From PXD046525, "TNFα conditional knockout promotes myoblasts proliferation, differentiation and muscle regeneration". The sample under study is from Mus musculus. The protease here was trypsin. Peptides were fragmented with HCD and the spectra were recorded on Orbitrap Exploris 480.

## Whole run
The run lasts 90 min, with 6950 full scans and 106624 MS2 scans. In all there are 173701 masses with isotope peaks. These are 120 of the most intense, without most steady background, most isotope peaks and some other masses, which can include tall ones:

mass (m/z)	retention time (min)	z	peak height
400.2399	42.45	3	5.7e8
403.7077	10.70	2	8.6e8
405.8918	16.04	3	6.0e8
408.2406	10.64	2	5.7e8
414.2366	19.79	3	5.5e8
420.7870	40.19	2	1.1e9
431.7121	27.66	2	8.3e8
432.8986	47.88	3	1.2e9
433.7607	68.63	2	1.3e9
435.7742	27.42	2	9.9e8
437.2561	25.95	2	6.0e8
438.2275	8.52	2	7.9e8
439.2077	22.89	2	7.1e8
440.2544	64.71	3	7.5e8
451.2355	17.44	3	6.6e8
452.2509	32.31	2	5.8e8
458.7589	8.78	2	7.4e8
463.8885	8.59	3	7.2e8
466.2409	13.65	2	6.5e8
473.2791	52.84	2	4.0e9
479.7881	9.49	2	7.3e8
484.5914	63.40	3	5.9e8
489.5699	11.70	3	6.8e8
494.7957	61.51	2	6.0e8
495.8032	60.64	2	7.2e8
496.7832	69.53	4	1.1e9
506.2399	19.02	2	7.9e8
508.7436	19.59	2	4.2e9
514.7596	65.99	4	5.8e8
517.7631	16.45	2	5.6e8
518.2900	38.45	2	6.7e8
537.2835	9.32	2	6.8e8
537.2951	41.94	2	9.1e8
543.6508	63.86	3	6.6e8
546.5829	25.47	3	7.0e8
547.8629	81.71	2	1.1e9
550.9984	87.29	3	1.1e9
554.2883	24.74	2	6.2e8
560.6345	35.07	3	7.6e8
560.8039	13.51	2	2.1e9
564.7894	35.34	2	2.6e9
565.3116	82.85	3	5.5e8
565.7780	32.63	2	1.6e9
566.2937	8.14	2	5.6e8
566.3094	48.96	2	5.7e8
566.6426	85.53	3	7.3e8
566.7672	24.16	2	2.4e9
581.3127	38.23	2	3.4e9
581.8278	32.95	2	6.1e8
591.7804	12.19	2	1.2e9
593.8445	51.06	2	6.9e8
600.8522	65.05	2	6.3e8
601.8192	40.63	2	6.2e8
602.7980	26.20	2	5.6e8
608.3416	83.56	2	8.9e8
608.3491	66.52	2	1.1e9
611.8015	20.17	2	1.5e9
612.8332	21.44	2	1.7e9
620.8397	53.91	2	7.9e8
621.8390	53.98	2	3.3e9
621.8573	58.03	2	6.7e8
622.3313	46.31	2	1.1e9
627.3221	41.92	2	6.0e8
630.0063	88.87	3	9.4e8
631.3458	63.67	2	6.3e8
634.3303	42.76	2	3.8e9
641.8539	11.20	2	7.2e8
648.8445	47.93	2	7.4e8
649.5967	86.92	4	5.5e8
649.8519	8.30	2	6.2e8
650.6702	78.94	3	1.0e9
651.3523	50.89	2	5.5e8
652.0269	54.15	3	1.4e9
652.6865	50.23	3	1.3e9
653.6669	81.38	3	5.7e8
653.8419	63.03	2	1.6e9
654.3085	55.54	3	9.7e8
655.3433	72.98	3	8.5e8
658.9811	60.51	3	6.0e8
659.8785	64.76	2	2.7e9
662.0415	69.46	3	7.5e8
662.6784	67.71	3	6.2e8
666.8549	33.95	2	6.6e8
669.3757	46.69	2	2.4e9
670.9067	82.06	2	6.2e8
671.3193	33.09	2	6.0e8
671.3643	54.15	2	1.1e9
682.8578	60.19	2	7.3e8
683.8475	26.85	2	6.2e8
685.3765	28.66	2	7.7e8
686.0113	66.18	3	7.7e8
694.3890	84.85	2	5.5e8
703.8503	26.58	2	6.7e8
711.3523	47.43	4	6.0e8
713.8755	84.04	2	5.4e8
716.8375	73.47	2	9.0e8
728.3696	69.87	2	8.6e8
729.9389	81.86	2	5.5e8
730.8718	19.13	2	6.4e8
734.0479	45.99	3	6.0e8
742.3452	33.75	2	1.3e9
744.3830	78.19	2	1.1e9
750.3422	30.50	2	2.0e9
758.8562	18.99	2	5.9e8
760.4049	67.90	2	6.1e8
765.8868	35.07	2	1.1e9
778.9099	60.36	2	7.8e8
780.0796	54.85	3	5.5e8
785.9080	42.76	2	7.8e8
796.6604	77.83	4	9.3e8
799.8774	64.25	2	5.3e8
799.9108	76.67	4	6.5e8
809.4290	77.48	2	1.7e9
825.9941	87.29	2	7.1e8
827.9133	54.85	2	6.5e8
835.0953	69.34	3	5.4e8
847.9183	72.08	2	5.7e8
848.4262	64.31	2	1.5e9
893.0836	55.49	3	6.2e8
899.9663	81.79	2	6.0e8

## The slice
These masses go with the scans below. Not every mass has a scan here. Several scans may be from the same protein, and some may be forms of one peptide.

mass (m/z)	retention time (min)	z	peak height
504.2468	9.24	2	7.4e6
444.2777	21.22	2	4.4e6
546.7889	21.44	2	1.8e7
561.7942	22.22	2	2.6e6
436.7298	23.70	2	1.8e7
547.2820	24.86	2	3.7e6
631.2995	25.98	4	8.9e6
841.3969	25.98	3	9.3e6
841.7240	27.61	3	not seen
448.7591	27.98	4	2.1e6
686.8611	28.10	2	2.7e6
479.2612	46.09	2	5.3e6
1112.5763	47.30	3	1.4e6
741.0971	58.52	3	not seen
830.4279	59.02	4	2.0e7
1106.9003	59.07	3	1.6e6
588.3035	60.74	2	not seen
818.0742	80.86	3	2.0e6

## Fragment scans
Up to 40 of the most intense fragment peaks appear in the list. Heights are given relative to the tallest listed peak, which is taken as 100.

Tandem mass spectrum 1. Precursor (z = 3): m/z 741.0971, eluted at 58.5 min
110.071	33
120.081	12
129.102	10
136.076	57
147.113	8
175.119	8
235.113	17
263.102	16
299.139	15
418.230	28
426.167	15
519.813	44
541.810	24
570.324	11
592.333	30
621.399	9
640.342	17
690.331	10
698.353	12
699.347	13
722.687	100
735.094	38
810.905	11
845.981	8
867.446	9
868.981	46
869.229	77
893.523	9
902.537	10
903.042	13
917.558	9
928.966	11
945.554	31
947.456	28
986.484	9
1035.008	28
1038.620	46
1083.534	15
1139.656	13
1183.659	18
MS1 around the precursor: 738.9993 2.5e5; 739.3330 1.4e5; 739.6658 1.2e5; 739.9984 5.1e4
Fragment annotation:
| m/z | ion |
|---|---|
| 147.11 | y1+ |
| 418.23 | y4+ |
| 1038.62 | y10+ |
| 519.81 | y10++ |
| 945.55 | b9+ |
| 541.81 | b10++ |
| 1183.66 | b11+ |
| 592.33 | b11++ |
| 845.98 | b16++ |
| 129.10 | y1-H2O+ |
| 893.52 | b17-H2O++ |
| 917.56 | a9+ |
| 735.09 | parent-H2O+++ |
| 621.40 | internal PPLSLI |
| 110.07 | H immonium |
Putative IDs:
1) TVPRPTPPVHTPPLSLIPSSK (good)

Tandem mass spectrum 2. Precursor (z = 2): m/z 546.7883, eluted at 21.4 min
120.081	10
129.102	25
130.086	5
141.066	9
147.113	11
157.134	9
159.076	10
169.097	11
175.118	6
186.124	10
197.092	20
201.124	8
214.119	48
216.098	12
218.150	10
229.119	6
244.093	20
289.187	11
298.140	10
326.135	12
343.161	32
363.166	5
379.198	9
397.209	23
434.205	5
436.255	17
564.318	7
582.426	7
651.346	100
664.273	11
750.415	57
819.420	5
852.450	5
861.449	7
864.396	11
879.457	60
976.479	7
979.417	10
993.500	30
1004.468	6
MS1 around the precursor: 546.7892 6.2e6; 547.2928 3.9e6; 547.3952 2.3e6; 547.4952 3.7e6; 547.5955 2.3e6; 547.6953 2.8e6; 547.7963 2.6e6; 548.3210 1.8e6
Fragment annotation:
| m/z | ion |
|---|---|
| 147.11 | y1+ |
| 218.15 | y2+ |
| 289.19 | y3+ |
| 436.26 | y4+ |
| 564.32 | y5+ |
| 651.35 | y6+ |
| 750.42 | y7+ |
| 879.46 | y8+ |
| 993.50 | y9+ |
| 214.12 | b2+ |
| 343.16 | b3+ |
| 129.10 | y1-H2O+ |
| 130.09 | y1-NH3+ |
| 201.12 | y2-NH3+ |
| 861.45 | y8-H2O+ |
| 976.48 | y9-NH3+ |
| 197.09 | b2-NH3+ |
| 326.14 | b3-NH3+ |
| 186.12 | a2+ |
| 216.10 | internal SQ |
| 229.12 | internal EV |
| 244.09 | internal NE |
| 363.17 | internal SQF |
| 434.21 | internal SQFA |
| 120.08 | F immonium |
Putative IDs:
1) VNEVSQFAAK (firm)

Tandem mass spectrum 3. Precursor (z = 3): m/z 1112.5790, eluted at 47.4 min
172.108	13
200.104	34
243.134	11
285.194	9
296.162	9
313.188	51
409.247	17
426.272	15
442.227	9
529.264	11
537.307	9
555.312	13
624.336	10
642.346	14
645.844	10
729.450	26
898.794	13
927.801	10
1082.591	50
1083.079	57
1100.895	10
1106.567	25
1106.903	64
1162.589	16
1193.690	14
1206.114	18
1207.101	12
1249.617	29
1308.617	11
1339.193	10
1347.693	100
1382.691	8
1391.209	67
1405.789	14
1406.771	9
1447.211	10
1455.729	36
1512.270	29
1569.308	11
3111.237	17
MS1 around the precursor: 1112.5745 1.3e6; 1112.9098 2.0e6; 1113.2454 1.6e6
Fragment annotation:
| m/z | ion |
|---|---|
| 729.45 | y7+ |
| 1193.69 | y11+ |
| 1405.79 | y13+ |
| 1082.59 | y20++ |
| 1162.59 | y21++ |
| 1206.11 | y22++ |
| 1249.62 | y23++ |
| 1347.69 | y25++ |
| 1391.21 | y26++ |
| 1455.73 | y27++ |
| 1512.27 | y28++ |
| 200.10 | b2+ |
| 313.19 | b3+ |
| 426.27 | b4+ |
| 555.31 | b5+ |
| 642.35 | b6+ |
| 1339.19 | y25-NH3++ |
| 1382.69 | y26-NH3++ |
| 1447.21 | y27-NH3++ |
| 296.16 | b3-NH3+ |
| 409.25 | b4-NH3+ |
| 537.31 | b5-H2O+ |
| 624.34 | b6-H2O+ |
| 172.11 | a2+ |
| 285.19 | a3+ |
| 1106.57 | parent-H2O+++ |
| 1106.90 | parent-NH3+++ |
| 243.13 | internal LE |
Putative IDs:
1) QAILESPVSSC[Carbamidomethyl]PPELANHPDAQHKPGTILTK (good)

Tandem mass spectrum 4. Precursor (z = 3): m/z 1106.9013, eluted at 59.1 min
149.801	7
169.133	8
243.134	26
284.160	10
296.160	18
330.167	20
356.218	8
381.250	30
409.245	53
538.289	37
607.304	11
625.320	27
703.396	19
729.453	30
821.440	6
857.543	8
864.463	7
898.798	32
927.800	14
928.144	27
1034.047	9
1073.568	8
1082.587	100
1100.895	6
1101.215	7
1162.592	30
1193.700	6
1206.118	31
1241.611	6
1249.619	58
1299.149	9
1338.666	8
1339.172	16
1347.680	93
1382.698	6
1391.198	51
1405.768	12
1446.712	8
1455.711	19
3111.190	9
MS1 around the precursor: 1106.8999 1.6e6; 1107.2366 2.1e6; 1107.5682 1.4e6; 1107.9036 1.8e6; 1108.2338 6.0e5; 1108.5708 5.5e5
Relative to scan 3, the neutral mass is about 17.03 Da lighter. Shared peaks include scan 3's y13+, y20++, y21++, y22++, y23++, y25++, y26++ and y27++. Moved by the same mass: that scan's b3+ to 296.16, b4+ to 409.25, b5+ to 538.29, b6+ to 625.32.
Fragment annotation:
| m/z | ion |
|---|---|
| 729.45 | y7+ |
| 857.54 | y8+ |
| 1193.70 | y11+ |
| 1405.77 | y13+ |
| 703.40 | y13++ |
| 864.46 | y16++ |
| 1034.05 | y19++ |
| 1082.59 | y20++ |
| 1162.59 | y21++ |
| 1206.12 | y22++ |
| 1249.62 | y23++ |
| 1299.15 | y24++ |
| 1347.68 | y25++ |
| 1391.20 | y26++ |
| 1455.71 | y27++ |
| 296.16 | b3+ |
| 409.25 | b4+ |
| 538.29 | b5+ |
| 625.32 | b6+ |
| 821.44 | b8+ |
| 356.22 | y7-H2O++ |
| 1073.57 | y20-H2O++ |
| 1338.67 | y25-H2O++ |
| 1339.17 | y25-NH3++ |
| 1382.70 | y26-NH3++ |
| 1446.71 | y27-H2O++ |
| 607.30 | b6-H2O+ |
| 381.25 | a4+ |
| 1100.90 | parent-H2O+++ |
| 1101.22 | parent-NH3+++ |
| 243.13 | internal LE |
| 284.16 | internal SPV |
| 330.17 | internal LES |
Putative IDs:
1) [Gln->pyro-Glu]-QAILESPVSSC[Carbamidomethyl]PPELANHPDAQHKPGTILTK (firm)

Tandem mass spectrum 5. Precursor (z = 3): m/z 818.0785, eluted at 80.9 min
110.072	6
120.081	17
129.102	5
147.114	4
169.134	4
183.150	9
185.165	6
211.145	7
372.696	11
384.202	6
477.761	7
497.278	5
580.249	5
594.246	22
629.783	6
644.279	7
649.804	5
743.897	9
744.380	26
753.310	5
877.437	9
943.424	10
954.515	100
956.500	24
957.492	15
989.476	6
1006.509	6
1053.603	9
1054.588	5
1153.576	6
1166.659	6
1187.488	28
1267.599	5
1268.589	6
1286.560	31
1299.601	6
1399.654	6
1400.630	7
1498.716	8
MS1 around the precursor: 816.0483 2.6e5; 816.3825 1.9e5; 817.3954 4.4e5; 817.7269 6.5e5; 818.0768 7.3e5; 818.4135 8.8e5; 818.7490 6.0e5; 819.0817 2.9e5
Fragment annotation:
| m/z | ion |
|---|---|
| 744.38 | y6+ |
| 372.70 | y6++ |
| 954.52 | y8+ |
| 477.76 | y8++ |
| 1053.60 | y9+ |
| 1166.66 | y10+ |
| 644.28 | b5+ |
| 943.42 | b8+ |
| 1187.49 | b10+ |
| 594.25 | b10++ |
| 1286.56 | b11+ |
| 1399.65 | b12+ |
| 1498.72 | b13+ |
| 183.15 | internal PL-CO |
| 211.15 | internal PL |
| 110.07 | H immonium |
| 120.08 | F immonium |
Putative IDs:
1) TFHEEEGIDEVIVPLPTWNAR (good)

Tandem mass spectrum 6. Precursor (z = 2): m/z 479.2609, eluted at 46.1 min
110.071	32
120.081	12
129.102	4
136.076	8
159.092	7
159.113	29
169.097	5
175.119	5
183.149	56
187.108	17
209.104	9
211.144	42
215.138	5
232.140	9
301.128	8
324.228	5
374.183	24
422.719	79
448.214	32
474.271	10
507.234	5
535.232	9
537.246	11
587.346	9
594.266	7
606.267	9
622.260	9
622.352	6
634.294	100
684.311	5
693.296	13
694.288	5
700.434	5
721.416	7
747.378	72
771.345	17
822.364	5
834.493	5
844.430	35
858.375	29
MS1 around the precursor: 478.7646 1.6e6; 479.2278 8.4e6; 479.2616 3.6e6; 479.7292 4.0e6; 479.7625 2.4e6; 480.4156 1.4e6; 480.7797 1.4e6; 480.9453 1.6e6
Fragment annotation:
| m/z | ion |
|---|---|
| 175.12 | y1+ |
| 232.14 | y2+ |
| 448.21 | y4+ |
| 634.29 | y5+ |
| 747.38 | y6+ |
| 844.43 | y7+ |
| 422.72 | y7++ |
| 211.14 | b2+ |
| 324.23 | b3+ |
| 183.15 | a2+ |
| 159.09 | W immonium |
Putative IDs:
1) LPLWSEGR (firm)

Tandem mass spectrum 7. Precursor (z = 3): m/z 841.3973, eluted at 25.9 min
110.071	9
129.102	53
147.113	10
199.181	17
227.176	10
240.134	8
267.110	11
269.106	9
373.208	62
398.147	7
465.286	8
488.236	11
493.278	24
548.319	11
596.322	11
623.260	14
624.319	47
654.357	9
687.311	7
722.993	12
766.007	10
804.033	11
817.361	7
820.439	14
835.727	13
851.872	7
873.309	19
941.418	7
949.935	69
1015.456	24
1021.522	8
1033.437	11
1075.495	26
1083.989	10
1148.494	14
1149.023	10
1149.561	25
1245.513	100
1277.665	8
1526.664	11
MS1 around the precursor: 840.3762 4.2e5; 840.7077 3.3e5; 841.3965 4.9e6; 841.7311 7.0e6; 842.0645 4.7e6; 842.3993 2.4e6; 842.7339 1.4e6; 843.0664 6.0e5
Fragment annotation:
| m/z | ion |
|---|---|
| 147.11 | y1+ |
| 373.21 | y3+ |
| 488.24 | y4+ |
| 817.36 | y7+ |
| 1033.44 | y9+ |
| 1245.51 | y11+ |
| 623.26 | y11++ |
| 687.31 | y12++ |
| 851.87 | y15++ |
| 949.94 | y17++ |
| 1015.46 | y18++ |
| 1083.99 | y19++ |
| 722.99 | y19+++ |
| 766.01 | y20+++ |
| 227.18 | b2+ |
| 493.28 | b4+ |
| 624.32 | b5+ |
| 820.44 | b7+ |
| 1021.52 | b9+ |
| 1277.67 | b11+ |
| 1075.50 | b19++ |
| 129.10 | y1-H2O+ |
| 941.42 | y17-NH3++ |
| 199.18 | a2+ |
| 465.29 | a4+ |
| 596.32 | a5+ |
| 835.73 | parent-NH3+++ |
| 267.11 | internal EH |
| 269.11 | internal HM |
| 398.15 | internal EHM |
| 654.36 | internal PVSNQK |
| 110.07 | H immonium |
Putative IDs:
1) ILEHMPVSNQKPDTDEAEDPEK (firm)

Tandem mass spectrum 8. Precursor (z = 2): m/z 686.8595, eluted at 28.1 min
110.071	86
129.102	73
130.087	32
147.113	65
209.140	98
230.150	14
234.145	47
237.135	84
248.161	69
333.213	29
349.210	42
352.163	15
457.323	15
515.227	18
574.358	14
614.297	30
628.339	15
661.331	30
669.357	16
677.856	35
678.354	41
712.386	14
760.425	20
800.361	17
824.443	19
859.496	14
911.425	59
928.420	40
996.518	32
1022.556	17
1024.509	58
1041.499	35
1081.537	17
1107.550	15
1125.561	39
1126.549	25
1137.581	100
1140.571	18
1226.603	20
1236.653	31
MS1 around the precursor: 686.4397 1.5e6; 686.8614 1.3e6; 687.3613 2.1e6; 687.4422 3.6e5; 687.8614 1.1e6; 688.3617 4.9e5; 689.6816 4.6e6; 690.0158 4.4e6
Fragment annotation:
| m/z | ion |
|---|---|
| 147.11 | y1+ |
| 248.16 | y2+ |
| 349.21 | y3+ |
| 712.39 | y6+ |
| 661.33 | b5+ |
| 911.43 | b7+ |
| 1024.51 | b8+ |
| 1125.56 | b9+ |
| 1226.60 | b10+ |
| 129.10 | y1-H2O+ |
| 130.09 | y1-NH3+ |
| 230.15 | y2-H2O+ |
| 1107.55 | b9-H2O+ |
| 996.52 | a8+ |
| 677.86 | parent-H2O++ |
| 678.35 | parent-H2O++ 13C |
Putative IDs:
1) IFREDYSITTK (firm)

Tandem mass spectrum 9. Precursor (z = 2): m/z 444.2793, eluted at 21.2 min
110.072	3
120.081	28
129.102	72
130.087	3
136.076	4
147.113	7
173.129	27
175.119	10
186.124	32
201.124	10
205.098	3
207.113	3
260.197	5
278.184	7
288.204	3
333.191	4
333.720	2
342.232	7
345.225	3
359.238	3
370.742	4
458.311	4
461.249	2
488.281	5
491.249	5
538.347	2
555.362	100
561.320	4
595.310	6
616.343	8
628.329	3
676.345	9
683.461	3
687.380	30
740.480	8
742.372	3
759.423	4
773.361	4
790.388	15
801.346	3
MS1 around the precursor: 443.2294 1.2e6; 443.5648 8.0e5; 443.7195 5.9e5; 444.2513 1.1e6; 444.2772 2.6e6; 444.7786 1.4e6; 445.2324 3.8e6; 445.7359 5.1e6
Fragment annotation:
| m/z | ion |
|---|---|
| 175.12 | y1+ |
| 288.20 | y2+ |
| 345.23 | y3+ |
| 458.31 | y4+ |
| 555.36 | y5+ |
| 278.18 | y5++ |
| 683.46 | y6+ |
| 342.23 | y6++ |
| 740.48 | y7+ |
| 370.74 | y7++ |
| 205.10 | b2+ |
| 333.19 | b3+ |
| 333.72 | y6-NH3++ |
| 207.11 | b4-NH3++ |
| 186.12 | internal GK |
| 120.08 | F immonium |
Putative IDs:
1) FGKPLGIR (firm)

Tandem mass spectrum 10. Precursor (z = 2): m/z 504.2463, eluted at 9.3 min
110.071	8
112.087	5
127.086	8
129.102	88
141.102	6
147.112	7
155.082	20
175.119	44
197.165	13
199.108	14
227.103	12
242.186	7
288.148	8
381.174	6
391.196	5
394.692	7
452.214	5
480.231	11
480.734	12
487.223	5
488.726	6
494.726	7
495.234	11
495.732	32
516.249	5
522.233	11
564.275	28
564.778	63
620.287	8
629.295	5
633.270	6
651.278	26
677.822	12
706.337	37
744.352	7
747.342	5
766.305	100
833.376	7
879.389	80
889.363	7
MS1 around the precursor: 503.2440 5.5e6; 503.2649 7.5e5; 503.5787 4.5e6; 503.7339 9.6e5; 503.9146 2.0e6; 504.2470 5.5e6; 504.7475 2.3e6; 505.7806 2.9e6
Fragment annotation:
| m/z | ion |
|---|---|
| 175.12 | y1+ |
| 391.20 | y3+ |
| 522.23 | y4+ |
| 651.28 | y5+ |
| 766.31 | y6+ |
| 879.39 | y7+ |
| 242.19 | b2+ |
| 833.38 | b7+ |
| 633.27 | y5-H2O+ |
| 495.23 | parent-H2O++ |
| 495.73 | parent-NH3++ |
| 112.09 | R-NH3 immonium |
Putative IDs:
1) KLDEMTDR (firm)

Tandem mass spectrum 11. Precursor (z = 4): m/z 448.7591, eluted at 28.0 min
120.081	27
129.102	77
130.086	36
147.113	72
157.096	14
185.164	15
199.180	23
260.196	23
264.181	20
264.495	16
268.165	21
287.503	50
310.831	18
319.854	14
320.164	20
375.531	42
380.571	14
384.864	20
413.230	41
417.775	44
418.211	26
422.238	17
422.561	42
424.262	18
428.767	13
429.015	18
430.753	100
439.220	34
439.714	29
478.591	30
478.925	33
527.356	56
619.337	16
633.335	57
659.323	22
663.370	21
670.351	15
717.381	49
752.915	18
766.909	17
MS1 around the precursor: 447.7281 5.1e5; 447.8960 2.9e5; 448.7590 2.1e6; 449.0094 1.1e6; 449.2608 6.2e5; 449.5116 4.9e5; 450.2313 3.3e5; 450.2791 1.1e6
Fragment annotation:
| m/z | ion |
|---|---|
| 147.11 | y1+ |
| 260.20 | y2+ |
| 527.36 | y5+ |
| 264.18 | y5++ |
| 417.78 | y8++ |
| 264.50 | b6+++ |
| 320.16 | b7+++ |
| 384.86 | b9+++ |
| 633.34 | b10++ |
| 422.56 | b10+++ |
| 717.38 | b12++ |
| 478.59 | b12+++ |
| 766.91 | b13++ |
| 129.10 | y1-H2O+ |
| 130.09 | y1-NH3+ |
| 619.34 | y11-NH3++ |
| 430.75 | b7-H3PO4++ |
| 424.26 | parent-H3PO4++++ |
| 268.17 | internal PAV |
| 478.93 | b12+++ 13C |
Putative IDs:
1) RPQRPRS[Phospho]PPLPAVIK (fair)

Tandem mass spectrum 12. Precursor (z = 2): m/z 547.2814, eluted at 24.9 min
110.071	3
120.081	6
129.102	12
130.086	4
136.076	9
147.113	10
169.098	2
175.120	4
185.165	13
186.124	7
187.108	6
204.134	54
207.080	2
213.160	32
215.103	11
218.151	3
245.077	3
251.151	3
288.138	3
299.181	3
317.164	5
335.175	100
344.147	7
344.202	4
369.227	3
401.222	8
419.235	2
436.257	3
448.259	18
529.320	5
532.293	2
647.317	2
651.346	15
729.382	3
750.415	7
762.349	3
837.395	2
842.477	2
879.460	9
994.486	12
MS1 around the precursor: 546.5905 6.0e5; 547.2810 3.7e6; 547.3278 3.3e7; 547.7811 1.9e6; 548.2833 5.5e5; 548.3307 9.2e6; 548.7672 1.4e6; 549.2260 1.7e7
Relative to scan 2, this peptide measures about 0.99 Da heavier. Recurring here: scan 2's y1+, y2+, y4+, y6+, y7+ and y8+. Moved by the same mass: that scan's b2+ to 215.10, b3+ to 344.15, y9+ to 994.49.
Fragment annotation:
| m/z | ion |
|---|---|
| 147.11 | y1+ |
| 218.15 | y2+ |
| 436.26 | y4+ |
| 651.35 | y6+ |
| 750.42 | y7+ |
| 879.46 | y8+ |
| 994.49 | y9+ |
| 215.10 | b2+ |
| 344.15 | b3+ |
| 129.10 | y1-H2O+ |
| 130.09 | y1-NH3+ |
| 419.24 | y4-NH3+ |
| 187.11 | a2+ |
| 120.08 | F immonium |
Putative IDs:
1) VN[Deamidated]EVSQFAAK (firm)

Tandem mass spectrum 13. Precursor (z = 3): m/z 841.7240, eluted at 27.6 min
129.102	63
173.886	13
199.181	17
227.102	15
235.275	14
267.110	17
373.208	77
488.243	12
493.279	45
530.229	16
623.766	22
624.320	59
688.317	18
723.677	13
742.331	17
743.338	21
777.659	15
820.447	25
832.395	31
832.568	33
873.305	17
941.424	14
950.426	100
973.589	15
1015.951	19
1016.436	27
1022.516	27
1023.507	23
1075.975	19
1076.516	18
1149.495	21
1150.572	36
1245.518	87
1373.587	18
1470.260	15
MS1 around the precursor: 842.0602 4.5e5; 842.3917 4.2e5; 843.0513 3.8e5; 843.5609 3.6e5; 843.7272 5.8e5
Against scan 7, this peptide measures about 0.98 Da heavier. The peaks in common include scan 7's b4+, b5+, b7+, y3+, y4+ and y11+. Shifted by that mass, divided by the ion's charge: scan 7's b9+ to 1022.52, b19++ to 1075.98, y17++ to 950.43, y18++ to 1015.95.
Fragment annotation:
| m/z | ion |
|---|---|
| 373.21 | y3+ |
| 488.24 | y4+ |
| 688.32 | y6+ |
| 1245.52 | y11+ |
| 1373.59 | y12+ |
| 950.43 | y17++ |
| 1015.95 | y18++ |
| 493.28 | b4+ |
| 624.32 | b5+ |
| 820.45 | b7+ |
| 1022.52 | b9+ |
| 1150.57 | b10+ |
| 1075.98 | b19++ |
| 129.10 | y1-H2O+ |
| 742.33 | y13-H2O++ |
| 941.42 | y17-H2O++ |
| 199.18 | a2+ |
| 227.10 | internal PE |
| 267.11 | internal EH |
Putative IDs:
1) ILEHMPVSN[Deamidated]QKPDTDEAEDPEK (good)

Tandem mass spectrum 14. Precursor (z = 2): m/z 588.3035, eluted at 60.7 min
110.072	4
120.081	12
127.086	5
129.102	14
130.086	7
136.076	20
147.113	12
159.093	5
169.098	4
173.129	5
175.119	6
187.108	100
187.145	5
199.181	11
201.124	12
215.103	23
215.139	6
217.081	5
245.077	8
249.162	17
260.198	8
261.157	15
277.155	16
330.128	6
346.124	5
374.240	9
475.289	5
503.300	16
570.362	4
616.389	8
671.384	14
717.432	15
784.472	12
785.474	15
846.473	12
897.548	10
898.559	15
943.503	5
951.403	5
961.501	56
Fragment annotation:
| m/z | ion |
|---|---|
| 147.11 | y1+ |
| 260.20 | y2+ |
| 503.30 | y4+ |
| 616.39 | y5+ |
| 717.43 | y6+ |
| 846.47 | y7+ |
| 961.50 | y8+ |
| 215.10 | b2+ |
| 330.13 | b3+ |
| 129.10 | y1-H2O+ |
| 130.09 | y1-NH3+ |
| 187.11 | a2+ |
| 187.15 | internal TI-CO |
| 215.14 | internal TI |
| 217.08 | internal DE-CO |
| 245.08 | internal DE |
| 346.12 | internal DET |
| 159.09 | W immonium |
Putative IDs:
1) DVDETIGWIK (firm)

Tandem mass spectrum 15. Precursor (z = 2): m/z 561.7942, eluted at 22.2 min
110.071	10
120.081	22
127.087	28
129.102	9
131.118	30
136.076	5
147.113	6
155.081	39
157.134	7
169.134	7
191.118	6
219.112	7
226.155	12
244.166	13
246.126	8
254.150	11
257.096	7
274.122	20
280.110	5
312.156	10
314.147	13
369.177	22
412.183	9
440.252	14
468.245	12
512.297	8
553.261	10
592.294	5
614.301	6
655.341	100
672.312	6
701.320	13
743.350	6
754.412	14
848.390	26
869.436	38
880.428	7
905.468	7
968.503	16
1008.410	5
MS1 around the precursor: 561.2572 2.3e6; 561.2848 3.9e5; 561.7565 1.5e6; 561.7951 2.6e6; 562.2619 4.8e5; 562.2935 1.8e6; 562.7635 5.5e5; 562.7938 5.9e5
Fragment annotation:
| m/z | ion |
|---|---|
| 147.11 | y1+ |
| 244.17 | y2+ |
| 655.34 | y7+ |
| 754.41 | y8+ |
| 869.44 | y9+ |
| 968.50 | y10+ |
| 155.08 | b2+ |
| 254.15 | b3+ |
| 369.18 | b4+ |
| 468.25 | b5+ |
| 129.10 | y1-H2O+ |
| 127.09 | a2+ |
| 226.16 | a3+ |
| 440.25 | a5+ |
| 312.16 | internal PVD |
| 412.18 | internal PGGEA |
Putative IDs:
1) GPVDVPGGEAPK (firm)

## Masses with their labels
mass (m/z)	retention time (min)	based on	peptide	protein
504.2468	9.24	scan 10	KLDEMTDR	Ddx23
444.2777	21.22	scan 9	FGKPLGIR	Ddx23
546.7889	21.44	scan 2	VNEVSQFAAK	Sptan1
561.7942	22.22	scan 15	GPVDVPGGEAPK	Slc38a10
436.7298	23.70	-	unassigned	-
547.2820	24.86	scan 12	VN[Deamidated]EVSQFAAK	Sptan1
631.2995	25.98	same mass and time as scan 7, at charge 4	ILEHMPVSNQKPDTDEAEDPEK	Ddx23
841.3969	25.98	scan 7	ILEHMPVSNQKPDTDEAEDPEK	Ddx23
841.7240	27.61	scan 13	ILEHMPVSN[Deamidated]QKPDTDEAEDPEK	Ddx23
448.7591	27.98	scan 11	RPQRPRS[Phospho]PPLPAVIK (uncertain)	Morc2a, if the peptide is right
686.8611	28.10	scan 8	IFREDYSITTK	Ddx23
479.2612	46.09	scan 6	LPLWSEGR	Gtf3c1
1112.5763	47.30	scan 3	QAILESPVSSC[Carbamidomethyl]PPELANHPDAQHKPGTILTK	Ddx23
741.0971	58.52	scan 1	TVPRPTPPVHTPPLSLIPSSK	Morc2a
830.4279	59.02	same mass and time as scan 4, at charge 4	[Gln->pyro-Glu]-QAILESPVSSC[Carbamidomethyl]PPELANHPDAQHKPGTILTK	Ddx23
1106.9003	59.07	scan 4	[Gln->pyro-Glu]-QAILESPVSSC[Carbamidomethyl]PPELANHPDAQHKPGTILTK	Ddx23
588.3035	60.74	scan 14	DVDETIGWIK	Sptan1
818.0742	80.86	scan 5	TFHEEEGIDEVIVPLPTWNAR	Morc2a

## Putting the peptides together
- Scans 1 and 5: 2 peptides of ATPase MORC2A (Morc2a, Q69ZX6). These scans cover residues 133-153 and 682-702 of its 1030 residues. Scan 11 may belong here too.
- Scans 2, 12 and 14: 2 peptides of Spectrin alpha chain, non-erythrocytic 1 (Sptan1, P16546). These scans cover residues 205-214 and 263-272 of its 2472 residues.
- Scans 3, 4, 7, 8, 9, 10 and 13: 5 peptides of Probable ATP-dependent RNA helicase DDX23 (Ddx23, D3Z0M9). These scans cover residues 360-367, 371-381, 490-497, 565-586 and 780-810 of its 819 residues.